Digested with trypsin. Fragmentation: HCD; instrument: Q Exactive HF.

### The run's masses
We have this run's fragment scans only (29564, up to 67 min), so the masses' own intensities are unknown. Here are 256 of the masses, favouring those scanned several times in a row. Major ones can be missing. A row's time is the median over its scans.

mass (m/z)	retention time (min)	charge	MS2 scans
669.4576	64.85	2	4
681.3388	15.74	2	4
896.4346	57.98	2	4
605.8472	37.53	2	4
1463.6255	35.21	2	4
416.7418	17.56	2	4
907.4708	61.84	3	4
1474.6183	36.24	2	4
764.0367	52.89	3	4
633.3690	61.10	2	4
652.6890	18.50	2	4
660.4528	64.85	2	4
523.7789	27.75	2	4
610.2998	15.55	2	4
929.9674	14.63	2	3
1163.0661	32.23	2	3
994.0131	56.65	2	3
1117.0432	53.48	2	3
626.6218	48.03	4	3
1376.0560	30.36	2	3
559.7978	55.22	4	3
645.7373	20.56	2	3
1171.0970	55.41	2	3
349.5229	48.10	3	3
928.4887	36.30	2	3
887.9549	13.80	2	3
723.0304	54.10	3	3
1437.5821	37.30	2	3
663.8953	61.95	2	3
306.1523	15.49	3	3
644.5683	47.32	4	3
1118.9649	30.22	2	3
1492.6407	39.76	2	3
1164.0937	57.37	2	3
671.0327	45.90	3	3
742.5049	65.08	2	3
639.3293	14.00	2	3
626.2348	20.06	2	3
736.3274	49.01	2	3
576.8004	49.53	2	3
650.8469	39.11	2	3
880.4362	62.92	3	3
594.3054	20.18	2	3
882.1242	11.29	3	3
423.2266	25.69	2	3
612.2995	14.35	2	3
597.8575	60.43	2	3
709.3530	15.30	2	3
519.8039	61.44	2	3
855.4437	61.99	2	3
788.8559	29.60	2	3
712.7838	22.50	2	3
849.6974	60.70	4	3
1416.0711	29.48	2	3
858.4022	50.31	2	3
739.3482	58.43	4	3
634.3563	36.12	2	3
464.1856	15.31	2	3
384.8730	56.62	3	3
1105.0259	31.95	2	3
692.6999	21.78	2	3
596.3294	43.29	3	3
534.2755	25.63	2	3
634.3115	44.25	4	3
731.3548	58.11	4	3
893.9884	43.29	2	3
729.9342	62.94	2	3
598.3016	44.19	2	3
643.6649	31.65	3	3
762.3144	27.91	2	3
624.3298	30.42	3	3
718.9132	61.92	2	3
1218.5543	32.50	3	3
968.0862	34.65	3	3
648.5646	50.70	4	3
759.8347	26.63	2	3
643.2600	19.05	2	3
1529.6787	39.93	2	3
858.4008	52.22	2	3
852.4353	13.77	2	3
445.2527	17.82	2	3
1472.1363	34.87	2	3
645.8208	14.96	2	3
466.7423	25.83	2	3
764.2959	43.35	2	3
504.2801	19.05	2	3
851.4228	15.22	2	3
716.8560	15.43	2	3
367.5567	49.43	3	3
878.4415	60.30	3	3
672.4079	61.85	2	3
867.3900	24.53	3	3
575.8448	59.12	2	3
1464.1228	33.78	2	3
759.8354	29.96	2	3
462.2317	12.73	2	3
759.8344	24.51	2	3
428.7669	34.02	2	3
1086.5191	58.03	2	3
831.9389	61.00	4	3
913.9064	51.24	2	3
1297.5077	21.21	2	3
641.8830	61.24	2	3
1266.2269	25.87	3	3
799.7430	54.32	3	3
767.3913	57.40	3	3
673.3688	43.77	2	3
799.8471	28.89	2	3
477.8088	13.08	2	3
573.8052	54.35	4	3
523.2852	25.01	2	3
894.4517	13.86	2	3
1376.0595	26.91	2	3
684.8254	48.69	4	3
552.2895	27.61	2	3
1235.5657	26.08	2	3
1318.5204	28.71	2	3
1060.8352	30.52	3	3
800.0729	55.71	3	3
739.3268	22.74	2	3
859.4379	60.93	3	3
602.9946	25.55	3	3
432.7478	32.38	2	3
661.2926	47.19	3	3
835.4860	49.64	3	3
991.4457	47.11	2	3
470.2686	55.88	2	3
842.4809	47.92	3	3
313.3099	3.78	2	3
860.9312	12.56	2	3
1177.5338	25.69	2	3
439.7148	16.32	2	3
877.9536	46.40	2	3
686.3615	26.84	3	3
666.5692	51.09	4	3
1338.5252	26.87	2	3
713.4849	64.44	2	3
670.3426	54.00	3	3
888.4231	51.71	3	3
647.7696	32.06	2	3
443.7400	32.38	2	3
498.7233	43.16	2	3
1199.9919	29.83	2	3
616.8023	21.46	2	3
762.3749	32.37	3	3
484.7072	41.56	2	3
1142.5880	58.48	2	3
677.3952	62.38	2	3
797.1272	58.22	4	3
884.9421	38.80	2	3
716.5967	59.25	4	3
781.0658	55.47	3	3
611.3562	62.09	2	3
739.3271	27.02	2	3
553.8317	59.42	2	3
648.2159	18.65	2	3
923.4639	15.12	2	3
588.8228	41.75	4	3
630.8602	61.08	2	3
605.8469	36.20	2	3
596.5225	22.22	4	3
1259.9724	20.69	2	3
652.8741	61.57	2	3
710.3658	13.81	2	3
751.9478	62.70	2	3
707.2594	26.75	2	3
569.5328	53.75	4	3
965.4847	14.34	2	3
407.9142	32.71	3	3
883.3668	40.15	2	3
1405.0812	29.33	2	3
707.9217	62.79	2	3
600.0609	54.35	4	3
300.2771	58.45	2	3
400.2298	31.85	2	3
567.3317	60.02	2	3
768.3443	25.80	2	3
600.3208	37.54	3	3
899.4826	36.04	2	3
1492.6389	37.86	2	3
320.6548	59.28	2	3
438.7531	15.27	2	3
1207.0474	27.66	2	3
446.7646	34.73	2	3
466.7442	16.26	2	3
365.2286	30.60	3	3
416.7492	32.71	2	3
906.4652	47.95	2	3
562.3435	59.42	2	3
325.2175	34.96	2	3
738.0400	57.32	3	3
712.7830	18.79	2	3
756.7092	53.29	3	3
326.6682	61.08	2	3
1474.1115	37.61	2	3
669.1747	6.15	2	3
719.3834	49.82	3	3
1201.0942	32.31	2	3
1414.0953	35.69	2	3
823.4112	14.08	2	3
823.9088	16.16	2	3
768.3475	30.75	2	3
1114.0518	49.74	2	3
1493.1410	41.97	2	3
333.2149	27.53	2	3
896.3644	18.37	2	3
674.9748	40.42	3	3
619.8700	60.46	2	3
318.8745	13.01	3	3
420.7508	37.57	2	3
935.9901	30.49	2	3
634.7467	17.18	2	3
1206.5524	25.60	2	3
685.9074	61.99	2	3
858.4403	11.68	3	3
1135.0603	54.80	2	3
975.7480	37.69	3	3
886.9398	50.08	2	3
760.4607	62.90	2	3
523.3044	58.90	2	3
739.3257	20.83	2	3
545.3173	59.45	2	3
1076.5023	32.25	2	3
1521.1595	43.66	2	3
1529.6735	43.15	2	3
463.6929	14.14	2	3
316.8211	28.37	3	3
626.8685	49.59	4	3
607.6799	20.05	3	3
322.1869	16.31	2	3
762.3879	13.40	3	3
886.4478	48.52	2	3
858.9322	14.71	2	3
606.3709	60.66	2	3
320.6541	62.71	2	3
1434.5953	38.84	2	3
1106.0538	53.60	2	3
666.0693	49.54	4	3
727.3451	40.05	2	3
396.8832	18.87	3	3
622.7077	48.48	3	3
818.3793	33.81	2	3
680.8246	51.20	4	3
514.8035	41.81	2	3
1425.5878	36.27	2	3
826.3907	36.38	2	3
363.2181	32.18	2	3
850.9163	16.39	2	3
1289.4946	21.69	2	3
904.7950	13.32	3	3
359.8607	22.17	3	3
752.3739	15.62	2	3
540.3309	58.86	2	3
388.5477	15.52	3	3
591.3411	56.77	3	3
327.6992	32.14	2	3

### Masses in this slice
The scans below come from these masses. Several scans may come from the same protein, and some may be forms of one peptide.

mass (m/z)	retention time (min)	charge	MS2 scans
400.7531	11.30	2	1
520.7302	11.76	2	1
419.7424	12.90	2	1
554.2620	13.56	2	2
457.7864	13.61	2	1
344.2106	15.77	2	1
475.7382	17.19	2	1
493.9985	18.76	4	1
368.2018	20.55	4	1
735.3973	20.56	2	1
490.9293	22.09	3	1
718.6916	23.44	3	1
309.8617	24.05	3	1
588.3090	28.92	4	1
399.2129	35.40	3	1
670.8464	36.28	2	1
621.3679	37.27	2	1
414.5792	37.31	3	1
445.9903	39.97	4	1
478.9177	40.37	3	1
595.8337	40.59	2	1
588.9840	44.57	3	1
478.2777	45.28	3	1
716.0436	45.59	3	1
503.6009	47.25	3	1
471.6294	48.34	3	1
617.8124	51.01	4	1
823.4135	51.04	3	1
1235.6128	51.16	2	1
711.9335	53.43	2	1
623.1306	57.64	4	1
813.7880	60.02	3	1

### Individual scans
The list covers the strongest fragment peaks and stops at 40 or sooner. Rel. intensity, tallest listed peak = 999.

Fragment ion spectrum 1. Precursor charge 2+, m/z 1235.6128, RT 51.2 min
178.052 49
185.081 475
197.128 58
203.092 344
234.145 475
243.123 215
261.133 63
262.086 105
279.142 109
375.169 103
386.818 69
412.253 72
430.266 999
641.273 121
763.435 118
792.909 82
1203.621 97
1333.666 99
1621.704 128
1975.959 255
Peptide matches: {"M(ox)NLHEYQGKQLFAEYGLPVSK with an M+2 precursor": "45%", "M(ox)NLHEYQGKQ(deam)LFAEYGLPVSK with an M+1 precursor": "20%", "M(ox)NLHEYQ(deam)GKQLFAEYGLPVSK with an M+1 precursor": "20%"}
What each peak is (top candidate): 197.13 (int. PV); 234.15 (y2); 262.09 (b2); 375.17 (b3); 412.25 (y4-H2O); 430.27 (y4); 641.27 (b5); 763.44 (y7)

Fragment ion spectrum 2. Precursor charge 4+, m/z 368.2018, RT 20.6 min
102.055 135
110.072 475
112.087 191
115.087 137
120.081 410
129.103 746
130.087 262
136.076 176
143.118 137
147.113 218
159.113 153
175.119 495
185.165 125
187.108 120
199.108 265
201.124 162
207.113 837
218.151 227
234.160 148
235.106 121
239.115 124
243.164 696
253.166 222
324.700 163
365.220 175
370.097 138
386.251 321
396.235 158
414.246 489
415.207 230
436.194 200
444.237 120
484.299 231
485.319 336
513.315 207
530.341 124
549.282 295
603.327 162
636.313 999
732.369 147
Peptide matches: {"LRGSVQPEHTFAK": "99%"}
What each peak is: 102.06 (imm(E)); 110.07 (imm(H)); 112.09 (imm(R-NH3)); 120.08 (imm(F)); 129.10 (y1-H2O); 130.09 (y1-NH3); 147.11 (y1); 201.12 (y2-NH3); 218.15 (y2); 253.17 (b2-NH3); 365.22 (y3); 386.25 (a4); 396.24 (b4-H2O); 414.25 (b4); 485.32 (a5); 513.32 (b5); 603.33 (y5); 732.37 (y6)

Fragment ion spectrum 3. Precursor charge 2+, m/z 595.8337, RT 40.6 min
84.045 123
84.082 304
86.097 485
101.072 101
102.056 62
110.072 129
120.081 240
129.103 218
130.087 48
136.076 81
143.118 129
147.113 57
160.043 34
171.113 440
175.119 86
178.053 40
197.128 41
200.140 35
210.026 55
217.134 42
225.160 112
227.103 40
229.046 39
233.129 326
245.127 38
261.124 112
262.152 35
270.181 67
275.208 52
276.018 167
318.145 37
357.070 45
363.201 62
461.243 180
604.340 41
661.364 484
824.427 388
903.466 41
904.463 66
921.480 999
Peptide matches: {"VAVPYGQLTSR": "99%"}
What each peak is: 84.05 (imm(Q-NH3)); 86.10 (imm(L/I)); 101.07 (imm(Q)); 136.08 (imm(Y)); 143.12 (a2); 171.11 (b2); 175.12 (y1); 197.13 (int. VP); 233.13 (int. PY-CO); 245.13 (y2-NH3); 261.12 (int. PY); 262.15 (y2); 270.18 (b3); 318.15 (int. PYG); 363.20 (y3); 461.24 (y8++); 604.34 (y5); 661.36 (y6); 824.43 (y7); 903.47 (y8-H2O); 921.48 (y8)

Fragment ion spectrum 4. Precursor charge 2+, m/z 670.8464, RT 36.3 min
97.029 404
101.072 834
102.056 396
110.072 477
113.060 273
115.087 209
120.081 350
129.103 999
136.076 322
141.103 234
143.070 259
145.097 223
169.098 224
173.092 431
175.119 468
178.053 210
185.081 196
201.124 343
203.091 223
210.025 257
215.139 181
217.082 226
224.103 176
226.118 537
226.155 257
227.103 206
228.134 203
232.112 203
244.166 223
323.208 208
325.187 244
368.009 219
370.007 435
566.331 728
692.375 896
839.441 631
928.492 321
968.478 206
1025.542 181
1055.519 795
Peptide matches: {"TAISEFPEYKR": "99%"}
What each peak is: 102.06 (imm(E)); 120.08 (imm(F)); 136.08 (imm(Y)); 145.10 (a2); 173.09 (b2); 175.12 (y1); 692.38 (y5); 839.44 (y6); 968.48 (y7); 1055.52 (y8)

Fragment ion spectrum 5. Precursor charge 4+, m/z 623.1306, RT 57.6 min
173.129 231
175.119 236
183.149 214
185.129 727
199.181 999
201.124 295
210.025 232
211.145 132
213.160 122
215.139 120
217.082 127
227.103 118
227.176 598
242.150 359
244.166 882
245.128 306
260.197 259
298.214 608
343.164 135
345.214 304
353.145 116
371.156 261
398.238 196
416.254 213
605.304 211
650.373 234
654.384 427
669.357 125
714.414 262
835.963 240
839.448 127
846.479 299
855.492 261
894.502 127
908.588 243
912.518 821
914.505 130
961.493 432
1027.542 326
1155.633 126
Peptide matches: {"ALLLLQKAGVITLKDPTNALATPK": "90%"}
What each peak is: 185.13 (b2); 199.18 (int. LL-CO); 213.16 (int. VI); 215.14 (int. IT); 227.18 (int. LL); 242.15 (int. LQ); 244.17 (y2); 298.21 (b3); 345.21 (y3); 398.24 (y4-H2O); 416.25 (y4); 714.41 (y7); 846.48 (y17-H2O++); 855.49 (y17++); 894.50 (y9-H2O); 908.59 (b9); 912.52 (y9); 1027.54 (y10); 1155.63 (y11)

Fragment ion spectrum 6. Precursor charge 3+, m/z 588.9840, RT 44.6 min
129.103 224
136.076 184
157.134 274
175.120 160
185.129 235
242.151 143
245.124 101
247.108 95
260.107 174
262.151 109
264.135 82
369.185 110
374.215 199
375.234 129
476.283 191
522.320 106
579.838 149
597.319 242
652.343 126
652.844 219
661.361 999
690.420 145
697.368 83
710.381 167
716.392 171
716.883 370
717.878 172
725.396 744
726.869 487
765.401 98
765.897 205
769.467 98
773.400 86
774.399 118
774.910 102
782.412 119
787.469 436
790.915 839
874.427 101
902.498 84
Peptide matches: {"ALMQYDETLRGALRK": "90%"}
What each peak is: 129.10 (y1-H2O); 136.08 (imm(Y)); 157.13 (a2); 185.13 (b2); 242.15 (int. GAL); 260.11 (int. MQ); 522.32 (y9++); 579.84 (y10++); 661.36 (y11++); 716.39 (y12-H2O++); 716.88 (y12-NH3++); 725.40 (y12++); 790.92 (y13++)

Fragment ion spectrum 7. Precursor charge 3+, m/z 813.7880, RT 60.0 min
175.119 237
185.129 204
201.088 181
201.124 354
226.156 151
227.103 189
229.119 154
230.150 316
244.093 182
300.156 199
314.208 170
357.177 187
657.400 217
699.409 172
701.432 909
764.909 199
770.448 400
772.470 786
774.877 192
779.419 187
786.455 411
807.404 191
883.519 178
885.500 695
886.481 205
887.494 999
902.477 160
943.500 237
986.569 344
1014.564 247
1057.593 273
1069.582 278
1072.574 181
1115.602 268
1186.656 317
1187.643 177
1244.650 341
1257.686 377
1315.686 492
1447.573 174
Peptide matches: {"AITKDQLIADLAEAVDAPKTTVR": "99%"}
What each peak is: 175.12 (y1); 185.13 (b2); 201.09 (int. AE); 201.12 (int. TV); 226.16 (int. PK); 229.12 (int. DL); 230.15 (int. TK); 244.09 (int. DQ); 300.16 (int. IAD); 357.18 (int. DQL); 701.43 (y6); 770.45 (b7); 772.47 (y7); 883.52 (b8); 887.49 (y8); 986.57 (y9); 1057.59 (y10); 1069.58 (b10); 1186.66 (y11); 1257.69 (y12)

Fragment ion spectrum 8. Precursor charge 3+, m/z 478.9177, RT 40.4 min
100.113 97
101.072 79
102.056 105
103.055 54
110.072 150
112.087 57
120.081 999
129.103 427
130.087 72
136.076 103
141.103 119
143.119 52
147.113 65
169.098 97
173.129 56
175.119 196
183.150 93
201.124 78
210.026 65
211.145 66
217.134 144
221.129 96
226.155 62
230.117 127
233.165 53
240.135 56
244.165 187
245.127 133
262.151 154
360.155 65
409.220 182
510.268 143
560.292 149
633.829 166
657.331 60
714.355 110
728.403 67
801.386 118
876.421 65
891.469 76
Peptide matches: {"APFDLYQREAPK": "99%"}
What each peak is: 101.07 (imm(Q)); 102.06 (imm(E)); 112.09 (imm(R-NH3)); 120.08 (imm(F)); 129.10 (y1-H2O); 130.09 (y1-NH3); 136.08 (imm(Y)); 141.10 (a2); 147.11 (y1); 169.10 (b2); 217.13 (int. PF-CO); 226.16 (y2-H2O); 244.17 (y2); 245.13 (int. PF); 360.16 (int. PFD); 560.29 (y9++); 633.83 (y10++); 728.40 (y6); 891.47 (y7)

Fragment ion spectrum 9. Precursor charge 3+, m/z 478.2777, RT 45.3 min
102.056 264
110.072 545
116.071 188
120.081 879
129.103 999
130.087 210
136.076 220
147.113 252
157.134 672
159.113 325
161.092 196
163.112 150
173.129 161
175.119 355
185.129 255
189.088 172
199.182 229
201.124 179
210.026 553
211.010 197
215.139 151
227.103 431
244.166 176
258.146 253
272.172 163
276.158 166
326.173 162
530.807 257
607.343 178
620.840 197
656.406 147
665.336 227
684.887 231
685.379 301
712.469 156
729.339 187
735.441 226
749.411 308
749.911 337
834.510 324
Peptide matches: {"ALTSPEVKAFIEK": "90%"}
What each peak is: 102.06 (imm(E)); 120.08 (imm(F)); 129.10 (y1-H2O); 130.09 (y1-NH3); 147.11 (y1); 157.13 (a2); 185.13 (b2); 258.15 (y2-H2O); 276.16 (y2); 326.17 (int. PEV); 530.81 (y9++); 607.34 (y5); 735.44 (y6); 834.51 (y7)

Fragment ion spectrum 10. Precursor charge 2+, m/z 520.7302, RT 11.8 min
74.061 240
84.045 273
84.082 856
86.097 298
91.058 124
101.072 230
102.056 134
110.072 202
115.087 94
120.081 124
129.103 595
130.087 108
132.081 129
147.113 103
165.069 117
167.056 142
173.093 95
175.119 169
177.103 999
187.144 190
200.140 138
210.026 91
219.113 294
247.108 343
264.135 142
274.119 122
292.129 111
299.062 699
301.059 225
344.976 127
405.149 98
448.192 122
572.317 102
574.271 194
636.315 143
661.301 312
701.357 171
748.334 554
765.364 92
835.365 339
Peptide matches: {"M(ox)QESVM(ox)QR": "90%"}
What each peak is: 84.05 (imm(E-H2O)); 101.07 (imm(Q)); 102.06 (imm(E)); 175.12 (y1); 405.15 (b3); 572.32 (y5-CH4SO); 636.32 (y5); 701.36 (y6-CH4SO); 748.33 (y6-NH3); 765.36 (y6)

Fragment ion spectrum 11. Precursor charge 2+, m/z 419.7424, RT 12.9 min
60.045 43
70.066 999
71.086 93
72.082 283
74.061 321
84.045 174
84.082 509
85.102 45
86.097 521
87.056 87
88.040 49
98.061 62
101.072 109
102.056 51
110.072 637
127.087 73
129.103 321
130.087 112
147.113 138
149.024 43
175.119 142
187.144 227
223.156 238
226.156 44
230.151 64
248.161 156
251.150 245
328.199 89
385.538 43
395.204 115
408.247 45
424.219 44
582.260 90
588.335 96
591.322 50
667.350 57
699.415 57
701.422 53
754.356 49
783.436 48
Peptide matches: {"HLSGPVTK": "99%"}
What each peak is: 60.05 (imm(S)); 70.07 (imm(P)); 72.08 (imm(V)); 74.06 (imm(T)); 84.08 (imm(K-NH3)); 86.10 (imm(L/I)); 110.07 (imm(H)); 129.10 (y1-H2O); 130.09 (y1-NH3); 147.11 (y1); 223.16 (a2); 230.15 (y2-H2O); 248.16 (y2); 251.15 (b2); 395.20 (b4); 588.34 (y6); 591.32 (b6); 701.42 (y7)

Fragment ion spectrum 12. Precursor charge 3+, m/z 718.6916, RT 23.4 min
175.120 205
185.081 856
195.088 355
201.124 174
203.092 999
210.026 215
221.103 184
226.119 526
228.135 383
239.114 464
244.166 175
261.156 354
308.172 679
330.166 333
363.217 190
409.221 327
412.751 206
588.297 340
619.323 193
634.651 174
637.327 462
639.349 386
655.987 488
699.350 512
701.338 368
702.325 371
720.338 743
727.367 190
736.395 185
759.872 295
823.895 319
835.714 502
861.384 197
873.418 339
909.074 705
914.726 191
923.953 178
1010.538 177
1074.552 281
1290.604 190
Peptide matches: {"IGHTVEVQDTPENRGM(ox)INK": "99%"}
What each peak is: 261.16 (y2); 308.17 (b3); 330.17 (int. TVE); 409.22 (b4); 588.30 (y10++); 619.32 (b6-H2O); 637.33 (b6); 701.34 (y12-NH3++); 702.33 (b13-NH3++); 736.40 (b7); 823.90 (y14++); 873.42 (y15++); 923.95 (y16++); 1010.54 (y9-CH4SO); 1074.55 (y9); 1290.60 (y11)

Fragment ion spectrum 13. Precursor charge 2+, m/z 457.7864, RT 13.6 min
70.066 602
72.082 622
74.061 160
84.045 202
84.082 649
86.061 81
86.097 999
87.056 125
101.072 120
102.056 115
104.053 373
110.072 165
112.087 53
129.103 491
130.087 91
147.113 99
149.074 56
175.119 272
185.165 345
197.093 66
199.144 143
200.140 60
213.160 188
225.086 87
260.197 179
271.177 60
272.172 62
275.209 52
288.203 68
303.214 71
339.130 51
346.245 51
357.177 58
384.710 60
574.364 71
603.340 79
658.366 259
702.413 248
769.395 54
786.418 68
Peptide matches: {"LVVEQAKK": "99%"}
What each peak is: 72.08 (imm(V)); 84.05 (imm(E-H2O)); 84.08 (imm(K-NH3)); 86.10 (imm(L/I)); 101.07 (imm(Q)); 102.06 (imm(E)); 129.10 (y1-H2O); 130.09 (y1-NH3); 147.11 (y1); 185.17 (a2); 213.16 (b2); 275.21 (y2); 346.25 (y3); 357.18 (int. VEQ); 603.34 (y5); 702.41 (y6)

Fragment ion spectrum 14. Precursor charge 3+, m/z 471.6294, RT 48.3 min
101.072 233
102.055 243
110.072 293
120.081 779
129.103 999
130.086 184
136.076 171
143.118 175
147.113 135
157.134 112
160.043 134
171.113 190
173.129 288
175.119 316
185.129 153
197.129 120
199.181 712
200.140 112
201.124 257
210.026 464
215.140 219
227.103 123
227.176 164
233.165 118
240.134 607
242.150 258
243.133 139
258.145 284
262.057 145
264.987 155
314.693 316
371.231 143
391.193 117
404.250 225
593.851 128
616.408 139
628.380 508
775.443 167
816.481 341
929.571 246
Peptide matches: {"LIEKIAELVKEK": "99%"}
What each peak is: 102.06 (imm(E)); 129.10 (y1-H2O); 130.09 (y1-NH3); 147.11 (y1); 199.18 (a2); 227.18 (b2); 258.15 (y2-H2O); 371.23 (int. IEK); 404.25 (y3); 593.85 (y10++); 616.41 (y5); 816.48 (y7); 929.57 (y8)

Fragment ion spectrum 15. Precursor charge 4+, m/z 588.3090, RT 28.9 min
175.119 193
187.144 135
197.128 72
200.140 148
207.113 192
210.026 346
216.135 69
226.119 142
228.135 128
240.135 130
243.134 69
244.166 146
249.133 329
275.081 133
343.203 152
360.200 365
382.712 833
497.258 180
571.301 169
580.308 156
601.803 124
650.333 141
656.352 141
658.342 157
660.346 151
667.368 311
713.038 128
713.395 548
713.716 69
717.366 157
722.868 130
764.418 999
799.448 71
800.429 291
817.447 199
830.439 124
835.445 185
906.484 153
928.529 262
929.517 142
Peptide matches: {"SGVRAIESKC(cam)NIEAAPGIHGQR": "99%"}
What each peak is: 175.12 (y1); 200.14 (int. NI-CO); 216.14 (a3); 226.12 (b3-H2O); 228.14 (int. NI); 240.14 (int. AAP); 243.13 (int. IE); 249.13 (y4++); 275.08 (int. C(cam)N); 360.20 (y3); 382.71 (y7++); 497.26 (y4); 601.80 (b11++); 650.33 (y6-NH3); 658.34 (b12++); 667.37 (y6); 713.40 (b7); 722.87 (b13++); 764.42 (y7); 800.43 (b8); 906.48 (y9); 928.53 (b9)

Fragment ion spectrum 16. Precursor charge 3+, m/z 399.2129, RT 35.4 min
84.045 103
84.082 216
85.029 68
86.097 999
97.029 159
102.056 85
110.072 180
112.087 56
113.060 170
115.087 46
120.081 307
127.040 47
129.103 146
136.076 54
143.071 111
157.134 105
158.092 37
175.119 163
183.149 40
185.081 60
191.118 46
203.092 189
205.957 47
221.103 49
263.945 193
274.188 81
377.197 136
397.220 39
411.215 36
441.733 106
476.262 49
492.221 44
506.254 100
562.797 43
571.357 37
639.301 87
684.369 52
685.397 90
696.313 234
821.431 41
Peptide matches: {"ALESRYPFGR": "99%"}
What each peak is: 84.05 (imm(E-H2O)); 86.10 (imm(L/I)); 102.06 (imm(E)); 112.09 (imm(R-NH3)); 120.08 (imm(F)); 136.08 (imm(Y)); 157.13 (a2); 158.09 (y1-NH3); 175.12 (y1); 441.73 (y7++); 476.26 (y4); 506.25 (y8++); 562.80 (y9++)

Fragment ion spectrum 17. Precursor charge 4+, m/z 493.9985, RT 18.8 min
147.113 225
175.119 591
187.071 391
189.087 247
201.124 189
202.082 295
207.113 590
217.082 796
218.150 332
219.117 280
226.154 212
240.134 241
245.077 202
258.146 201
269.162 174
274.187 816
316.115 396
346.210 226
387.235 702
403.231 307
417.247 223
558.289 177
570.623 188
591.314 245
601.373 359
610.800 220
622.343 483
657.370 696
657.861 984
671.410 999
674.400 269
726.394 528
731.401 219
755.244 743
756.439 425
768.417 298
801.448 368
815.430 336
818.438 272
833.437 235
Peptide matches: {"M(ox)VQM(ox)HANAREEIKEVR": "90%"}
What each peak is: 175.12 (y1); 219.12 (a2); 274.19 (y2); 403.23 (y3); 622.34 (y10++); 657.86 (y11++); 726.39 (y12++)
Apparently also in the isolation window: ADEALAAAQK (2+), giving 147.11 (y1); 187.07 (b2); 316.12 (b3); 346.21 (y3); 417.25 (y4); 601.37 (y6); 801.45 (y8)

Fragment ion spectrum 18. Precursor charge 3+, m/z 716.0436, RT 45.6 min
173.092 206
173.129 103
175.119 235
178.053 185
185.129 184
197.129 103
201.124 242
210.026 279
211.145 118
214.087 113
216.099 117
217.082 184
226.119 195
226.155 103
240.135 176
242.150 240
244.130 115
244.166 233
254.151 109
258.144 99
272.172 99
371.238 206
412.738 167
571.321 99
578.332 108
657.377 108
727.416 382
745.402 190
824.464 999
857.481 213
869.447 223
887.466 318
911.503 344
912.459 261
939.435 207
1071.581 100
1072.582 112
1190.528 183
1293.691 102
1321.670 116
Peptide matches: {"ATATARDLSLAYSPGVAEPVR with an M+1 precursor": "99%"}
What each peak is: 173.09 (b2); 173.13 (int. LS-CO); 175.12 (y1); 185.13 (int. LA); 197.13 (int. PV); 201.12 (int. LS); 226.12 (b3-H2O); 244.13 (b3); 254.15 (int. PGV); 371.24 (y3); 412.74 (y8++); 571.32 (y5); 727.42 (y7); 824.46 (y8); 869.45 (b9-H2O); 887.47 (b9); 911.50 (y9); 1071.58 (b11); 1072.58 (b11 isotope); 1321.67 (b13)

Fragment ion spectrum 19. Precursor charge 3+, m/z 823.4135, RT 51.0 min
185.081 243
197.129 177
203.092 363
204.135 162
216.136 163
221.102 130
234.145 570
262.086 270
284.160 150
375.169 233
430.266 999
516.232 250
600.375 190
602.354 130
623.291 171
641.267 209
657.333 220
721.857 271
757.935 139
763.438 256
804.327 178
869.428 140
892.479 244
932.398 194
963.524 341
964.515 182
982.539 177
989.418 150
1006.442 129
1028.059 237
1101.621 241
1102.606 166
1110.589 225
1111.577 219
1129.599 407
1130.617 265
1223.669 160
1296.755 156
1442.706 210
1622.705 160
Peptide matches: {"M(ox)NLHEYQGKQLFAEYGLPVSK": "99%"}
What each peak is: 197.13 (int. PV); 216.14 (y2-H2O); 234.15 (y2); 262.09 (b2); 284.16 (int. PVS); 375.17 (b3); 430.27 (y4); 600.38 (y6); 623.29 (b10++); 641.27 (b5); 763.44 (y7); 804.33 (b6); 892.48 (y8); 932.40 (b7); 963.52 (y9); 989.42 (b8); 1110.59 (y10); 1223.67 (y11)

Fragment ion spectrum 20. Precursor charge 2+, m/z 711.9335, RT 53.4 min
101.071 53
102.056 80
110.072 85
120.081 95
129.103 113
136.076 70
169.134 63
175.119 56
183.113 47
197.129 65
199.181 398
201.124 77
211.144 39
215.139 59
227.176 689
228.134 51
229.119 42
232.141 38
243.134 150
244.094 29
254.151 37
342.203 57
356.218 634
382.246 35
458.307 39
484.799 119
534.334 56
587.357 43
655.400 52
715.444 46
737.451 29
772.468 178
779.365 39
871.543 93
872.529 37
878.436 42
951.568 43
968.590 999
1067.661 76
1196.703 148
Peptide matches: {"ILEVPVGKELLGR": "99%"}
What each peak is: 102.06 (imm(E)); 169.13 (int. VP-CO); 175.12 (y1); 197.13 (int. VP); 199.18 (a2); 201.12 (int. EV-CO); 215.14 (int. LE-CO); 227.18 (b2); 229.12 (int. EV); 232.14 (y2); 243.13 (int. LE); 254.15 (int. PVG); 342.20 (int. LEV); 356.22 (b3); 382.25 (int. PVGK); 458.31 (y4); 484.80 (y9++); 534.33 (y10++); 587.36 (y5); 655.40 (y12++); 715.44 (y6); 772.47 (y7); 871.54 (y8); 951.57 (y9-NH3); 968.59 (y9); 1067.66 (y10); 1196.70 (y11)

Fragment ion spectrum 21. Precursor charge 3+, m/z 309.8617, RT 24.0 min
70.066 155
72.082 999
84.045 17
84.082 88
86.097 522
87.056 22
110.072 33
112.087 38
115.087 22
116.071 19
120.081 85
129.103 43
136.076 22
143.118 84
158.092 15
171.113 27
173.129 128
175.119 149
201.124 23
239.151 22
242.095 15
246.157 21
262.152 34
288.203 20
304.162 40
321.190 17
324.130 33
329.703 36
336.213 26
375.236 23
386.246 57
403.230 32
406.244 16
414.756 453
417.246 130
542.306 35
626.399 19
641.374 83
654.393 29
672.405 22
Peptide matches: {"VGLVRVER": "99%"}
What each peak is: 72.08 (imm(V)); 84.05 (imm(E-H2O)); 86.10 (imm(L/I)); 112.09 (imm(R-NH3)); 129.10 (a2); 143.12 (int. GL-CO); 158.09 (y1-NH3); 171.11 (int. GL); 175.12 (y1); 304.16 (y2); 321.19 (y5-NH3++); 329.70 (y5++); 386.25 (y6++); 403.23 (y3); 406.24 (y7-NH3++); 414.76 (y7++); 542.31 (y4-NH3); 641.37 (y5-NH3)

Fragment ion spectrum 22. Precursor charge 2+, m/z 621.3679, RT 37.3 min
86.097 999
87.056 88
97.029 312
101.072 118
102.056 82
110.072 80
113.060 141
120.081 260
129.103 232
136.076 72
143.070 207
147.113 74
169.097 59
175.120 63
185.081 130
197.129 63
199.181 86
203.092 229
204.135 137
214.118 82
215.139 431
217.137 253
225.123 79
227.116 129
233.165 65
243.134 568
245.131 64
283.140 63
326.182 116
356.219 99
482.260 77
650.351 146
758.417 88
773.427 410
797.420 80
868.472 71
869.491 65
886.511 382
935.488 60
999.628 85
Peptide matches: {"ELIIGDRQIGK": "99%"}
What each peak is: 86.10 (imm(L/I)); 101.07 (imm(Q)); 102.06 (a1); 129.10 (y1-H2O); 147.11 (y1); 204.14 (y2); 215.14 (a2); 225.12 (b2-H2O); 243.13 (b2); 356.22 (b3); 773.43 (y7); 869.49 (y8-NH3); 886.51 (y8)

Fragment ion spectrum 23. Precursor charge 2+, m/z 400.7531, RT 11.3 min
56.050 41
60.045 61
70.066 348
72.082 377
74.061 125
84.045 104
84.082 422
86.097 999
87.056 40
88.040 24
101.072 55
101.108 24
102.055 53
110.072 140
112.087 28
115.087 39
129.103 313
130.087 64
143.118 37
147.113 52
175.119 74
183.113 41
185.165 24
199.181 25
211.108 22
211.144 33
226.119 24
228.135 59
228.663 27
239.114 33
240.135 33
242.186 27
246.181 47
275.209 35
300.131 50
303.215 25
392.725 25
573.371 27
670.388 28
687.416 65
Peptide matches: {"LNNALKK": "95%"}
What each peak is: 84.08 (imm(K-NH3)); 86.10 (imm(L/I)); 87.06 (imm(N)); 101.11 (imm(K)); 129.10 (y1-H2O); 130.09 (y1-NH3); 147.11 (y1); 211.11 (b2-NH3); 228.14 (b2); 275.21 (y2); 300.13 (int. NNA); 573.37 (y5); 670.39 (y6-NH3); 687.42 (y6)

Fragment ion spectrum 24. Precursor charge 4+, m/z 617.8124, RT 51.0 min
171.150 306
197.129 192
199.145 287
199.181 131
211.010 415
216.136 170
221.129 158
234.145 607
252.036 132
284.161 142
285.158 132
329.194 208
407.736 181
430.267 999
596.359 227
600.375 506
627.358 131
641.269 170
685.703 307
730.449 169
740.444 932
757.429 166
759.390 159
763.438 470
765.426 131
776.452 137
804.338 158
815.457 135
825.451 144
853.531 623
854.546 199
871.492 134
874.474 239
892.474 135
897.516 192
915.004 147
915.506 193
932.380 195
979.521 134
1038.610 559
Same neutral mass as scan 19, at another charge and at about the same time. Recurring here: scan 19's b5, b6, b7, y2, y4, y6, y7 and y8.
Peptide matches: {"M(ox)NLHEYQGKQLFAEYGLPVSK": "90%"}
What each peak is: 216.14 (y2-H2O); 234.15 (y2); 284.16 (int. PVS); 430.27 (y4); 600.38 (y6); 641.27 (b5); 763.44 (y7); 804.34 (b6); 874.47 (y8-H2O); 892.47 (y8); 932.38 (b7)

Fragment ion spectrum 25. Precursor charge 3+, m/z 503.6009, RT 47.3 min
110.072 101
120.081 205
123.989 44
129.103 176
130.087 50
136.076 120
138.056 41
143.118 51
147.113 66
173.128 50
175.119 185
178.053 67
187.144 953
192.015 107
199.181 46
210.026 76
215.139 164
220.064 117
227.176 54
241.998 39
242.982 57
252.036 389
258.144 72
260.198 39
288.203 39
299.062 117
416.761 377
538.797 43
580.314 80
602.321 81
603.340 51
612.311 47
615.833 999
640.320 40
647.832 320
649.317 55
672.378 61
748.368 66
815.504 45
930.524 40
Peptide matches: {"TIAM(ox)EDGLRFAIR": "99%"}
What each peak is: 120.08 (imm(F)); 175.12 (y1); 187.14 (a2); 215.14 (b2); 288.20 (y2); 416.76 (y7++); 538.80 (y9++); 580.31 (y10-CH4SO++); 612.31 (y10++); 615.83 (y11-CH4SO++); 647.83 (y11++); 930.52 (y8-NH3)

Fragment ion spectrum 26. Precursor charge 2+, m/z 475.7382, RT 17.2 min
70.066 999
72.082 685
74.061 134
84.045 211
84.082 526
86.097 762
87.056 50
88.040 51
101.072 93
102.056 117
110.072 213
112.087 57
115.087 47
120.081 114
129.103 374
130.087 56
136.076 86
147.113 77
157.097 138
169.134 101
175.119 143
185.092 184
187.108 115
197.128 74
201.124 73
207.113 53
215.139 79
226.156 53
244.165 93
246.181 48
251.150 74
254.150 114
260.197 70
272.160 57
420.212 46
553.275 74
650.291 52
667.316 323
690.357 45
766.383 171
Peptide matches: {"SPVNSYQR": "99%"}
What each peak is: 70.07 (imm(P)); 72.08 (imm(V)); 84.05 (imm(Q-NH3)); 87.06 (imm(N)); 101.07 (imm(Q)); 112.09 (imm(R-NH3)); 136.08 (imm(Y)); 157.10 (a2); 169.13 (int. PV-CO); 175.12 (y1); 185.09 (b2); 197.13 (int. PV); 553.28 (y4); 650.29 (y5-NH3); 667.32 (y5); 766.38 (y6)

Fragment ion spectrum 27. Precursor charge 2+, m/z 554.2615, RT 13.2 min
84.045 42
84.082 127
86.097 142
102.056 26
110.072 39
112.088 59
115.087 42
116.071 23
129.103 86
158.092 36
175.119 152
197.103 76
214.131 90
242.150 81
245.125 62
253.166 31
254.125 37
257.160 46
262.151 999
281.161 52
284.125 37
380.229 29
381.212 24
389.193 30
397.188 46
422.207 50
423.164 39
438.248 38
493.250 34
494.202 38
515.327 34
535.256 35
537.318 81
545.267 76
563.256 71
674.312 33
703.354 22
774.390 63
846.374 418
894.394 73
Peptide matches: {"GRGYEPADSR": "98%"}
What each peak is: 84.05 (imm(E-H2O)); 102.06 (imm(E)); 112.09 (imm(R-NH3)); 158.09 (y1-NH3); 175.12 (y1); 197.10 (b2-NH3); 214.13 (b2); 245.13 (y2-NH3); 254.13 (b3-NH3); 262.15 (y2); 284.13 (int. PAD); 545.27 (y5); 563.26 (b5); 674.31 (y6); 846.37 (b8); 894.39 (y8)

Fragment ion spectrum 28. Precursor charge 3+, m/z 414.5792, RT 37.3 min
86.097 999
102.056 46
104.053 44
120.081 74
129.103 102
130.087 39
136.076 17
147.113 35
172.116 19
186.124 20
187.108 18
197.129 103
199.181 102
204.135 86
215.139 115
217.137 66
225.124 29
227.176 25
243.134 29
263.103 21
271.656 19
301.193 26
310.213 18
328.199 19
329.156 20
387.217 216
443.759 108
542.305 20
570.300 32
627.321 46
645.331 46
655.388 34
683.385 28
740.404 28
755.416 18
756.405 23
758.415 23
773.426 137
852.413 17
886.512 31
Same neutral mass as scan 22, in a different charge state and at about the same time. The peaks in common include that scan's b2, y1, y2, y7 and y8.
Peptide matches: {"ELIIGDRQIGK": "99%"}
What each peak is: 86.10 (imm(L/I)); 102.06 (a1); 129.10 (y1-H2O); 130.09 (y1-NH3); 147.11 (y1); 186.12 (y2-H2O); 187.11 (y2-NH3); 199.18 (int. LI-CO); 204.14 (y2); 215.14 (a2); 225.12 (b2-H2O); 227.18 (int. LI); 243.13 (b2); 301.19 (y5++); 329.16 (int. GDR); 387.22 (y7++); 443.76 (y8++); 755.42 (y7-H2O); 756.41 (y7-NH3); 773.43 (y7); 886.51 (y8)

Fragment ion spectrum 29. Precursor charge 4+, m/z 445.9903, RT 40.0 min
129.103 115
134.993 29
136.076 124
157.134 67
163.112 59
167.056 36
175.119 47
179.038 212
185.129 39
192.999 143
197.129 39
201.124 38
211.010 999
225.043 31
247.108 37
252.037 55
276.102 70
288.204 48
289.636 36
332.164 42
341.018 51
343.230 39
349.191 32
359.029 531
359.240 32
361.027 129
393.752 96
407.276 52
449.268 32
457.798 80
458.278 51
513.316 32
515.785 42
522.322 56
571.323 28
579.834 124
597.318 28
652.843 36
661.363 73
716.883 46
Against scan 6, the neutral mass is about 16.00 Da heavier. Shared peaks include that scan's b2, y9++, y10++ and y11++.
Peptide matches: {"ALM(ox)QYDETLRGALRK": "99%"}
What each peak is: 129.10 (y1-H2O); 136.08 (imm(Y)); 157.13 (a2); 185.13 (b2); 332.16 (b3); 407.28 (y7++); 457.80 (y8++); 513.32 (y9-H2O++); 522.32 (y9++); 571.32 (y10-NH3++); 579.83 (y10++); 661.36 (y11++); 716.88 (y12-NH3++)

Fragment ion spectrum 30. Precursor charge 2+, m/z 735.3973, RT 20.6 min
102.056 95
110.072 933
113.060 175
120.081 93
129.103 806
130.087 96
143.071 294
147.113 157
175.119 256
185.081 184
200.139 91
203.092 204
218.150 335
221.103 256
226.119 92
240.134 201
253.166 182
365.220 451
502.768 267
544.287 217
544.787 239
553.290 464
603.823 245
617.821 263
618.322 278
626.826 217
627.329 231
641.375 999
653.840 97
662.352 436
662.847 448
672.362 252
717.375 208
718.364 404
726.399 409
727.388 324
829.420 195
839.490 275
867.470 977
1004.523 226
Same neutral mass as scan 2, in a different charge state and at about the same time. The peaks in common include that scan's y1, y2 and y3.
Peptide matches: {"LRGSVQPEHTFAK": "99%"}
What each peak is: 102.06 (imm(E)); 110.07 (imm(H)); 120.08 (imm(F)); 129.10 (y1-H2O); 130.09 (y1-NH3); 147.11 (y1); 200.14 (y2-H2O); 218.15 (y2); 226.12 (int. QP); 253.17 (b2-NH3); 365.22 (y3); 502.77 (b9++); 544.29 (b10-H2O++); 544.79 (b10-H2O++ isotope); 553.29 (b10++); 617.82 (b11-H2O++); 618.32 (b11-H2O++ isotope); 626.83 (b11++); 627.33 (b11++ isotope); 641.38 (b6); 662.35 (b12++); 726.40 (prec-H2O++); 829.42 (y7); 867.47 (b8); 1004.52 (b9)

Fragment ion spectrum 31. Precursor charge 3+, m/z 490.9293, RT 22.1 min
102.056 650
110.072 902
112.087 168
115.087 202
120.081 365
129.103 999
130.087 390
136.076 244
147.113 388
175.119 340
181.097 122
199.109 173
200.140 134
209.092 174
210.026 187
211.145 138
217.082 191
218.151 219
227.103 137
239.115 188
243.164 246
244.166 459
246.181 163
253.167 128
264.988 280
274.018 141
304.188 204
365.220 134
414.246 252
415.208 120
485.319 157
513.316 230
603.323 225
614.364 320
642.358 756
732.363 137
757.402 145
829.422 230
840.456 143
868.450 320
Compared with scan 30, this peptide measures about 0.99 Da heavier. Recurring here: that scan's y1, y2, y3 and y7. Moved by the same mass: scan 30's b6 to 642.36, b8 to 868.45.
Peptide matches: {"LRGSVQ(deam)PEHTFAK": "99%"}
What each peak is: 102.06 (imm(E)); 110.07 (imm(H)); 112.09 (imm(R-NH3)); 120.08 (imm(F)); 129.10 (y1-H2O); 130.09 (y1-NH3); 147.11 (y1); 199.11 (int. Q(deam)P-CO); 200.14 (y2-H2O); 218.15 (y2); 227.10 (int. Q(deam)P); 239.12 (int. HT); 253.17 (b2-NH3); 365.22 (y3); 414.25 (b4); 415.21 (y7++); 485.32 (a5); 513.32 (b5); 603.32 (y5); 614.36 (a6); 642.36 (b6); 732.36 (y6); 829.42 (y7); 840.46 (a8); 868.45 (b8)

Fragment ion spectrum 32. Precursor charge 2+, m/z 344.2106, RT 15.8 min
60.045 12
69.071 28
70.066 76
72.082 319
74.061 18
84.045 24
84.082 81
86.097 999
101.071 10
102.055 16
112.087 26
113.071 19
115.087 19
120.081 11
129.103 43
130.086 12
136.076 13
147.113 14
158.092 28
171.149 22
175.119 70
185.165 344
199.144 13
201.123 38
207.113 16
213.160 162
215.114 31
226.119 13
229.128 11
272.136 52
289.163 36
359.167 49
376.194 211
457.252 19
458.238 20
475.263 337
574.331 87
Peptide matches: {"IVVSGGR": "50%", "LVVSGGR": "50%"}
What each peak is (top candidate): 60.05 (imm(S)); 72.08 (imm(V)); 86.10 (imm(L/I)); 112.09 (imm(R-NH3)); 158.09 (y1-NH3); 171.15 (int. VV-CO); 175.12 (y1); 185.17 (a2); 199.14 (int. VV); 213.16 (b2); 215.11 (y2-NH3); 229.13 (y5-H2O++); 272.14 (y3-NH3); 289.16 (y3); 359.17 (y4-NH3); 376.19 (y4); 457.25 (y5-H2O); 458.24 (y5-NH3); 475.26 (y5); 574.33 (y6)

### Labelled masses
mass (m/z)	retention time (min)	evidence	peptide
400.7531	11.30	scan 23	LNNALKK
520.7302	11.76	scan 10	M(ox)QESVM(ox)QR
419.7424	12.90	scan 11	HLSGPVTK
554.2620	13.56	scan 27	GRGYEPADSR
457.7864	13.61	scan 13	LVVEQAKK
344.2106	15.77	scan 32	IVVSGGR (I or L uncertain)
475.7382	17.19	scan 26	SPVNSYQR
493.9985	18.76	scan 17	M(ox)VQM(ox)HANAREEIKEVR
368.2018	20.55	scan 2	LRGSVQPEHTFAK
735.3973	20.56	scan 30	LRGSVQPEHTFAK
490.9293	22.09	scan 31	LRGSVQ(deam)PEHTFAK
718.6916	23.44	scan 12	IGHTVEVQDTPENRGM(ox)INK
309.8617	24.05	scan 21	VGLVRVER
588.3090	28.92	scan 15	SGVRAIESKC(cam)NIEAAPGIHGQR
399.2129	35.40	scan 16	ALESRYPFGR
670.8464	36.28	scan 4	TAISEFPEYKR
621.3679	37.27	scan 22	ELIIGDRQIGK
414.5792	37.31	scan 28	ELIIGDRQIGK
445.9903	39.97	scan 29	ALM(ox)QYDETLRGALRK
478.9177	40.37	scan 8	APFDLYQREAPK
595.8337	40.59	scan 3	VAVPYGQLTSR
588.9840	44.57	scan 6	ALMQYDETLRGALRK
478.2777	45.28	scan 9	ALTSPEVKAFIEK
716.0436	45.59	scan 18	ATATARDLSLAYSPGVAEPVR with an M+1 precursor
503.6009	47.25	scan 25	TIAM(ox)EDGLRFAIR
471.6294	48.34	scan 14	LIEKIAELVKEK
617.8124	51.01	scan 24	M(ox)NLHEYQGKQLFAEYGLPVSK
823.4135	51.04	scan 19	M(ox)NLHEYQGKQLFAEYGLPVSK
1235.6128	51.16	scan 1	M(ox)NLHEYQGKQLFAEYGLPVSK with an M+2 precursor (uncertain)
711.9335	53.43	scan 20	ILEVPVGKELLGR
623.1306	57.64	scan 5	ALLLLQKAGVITLKDPTNALATPK
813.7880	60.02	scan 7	AITKDQLIADLAEAVDAPKTTVR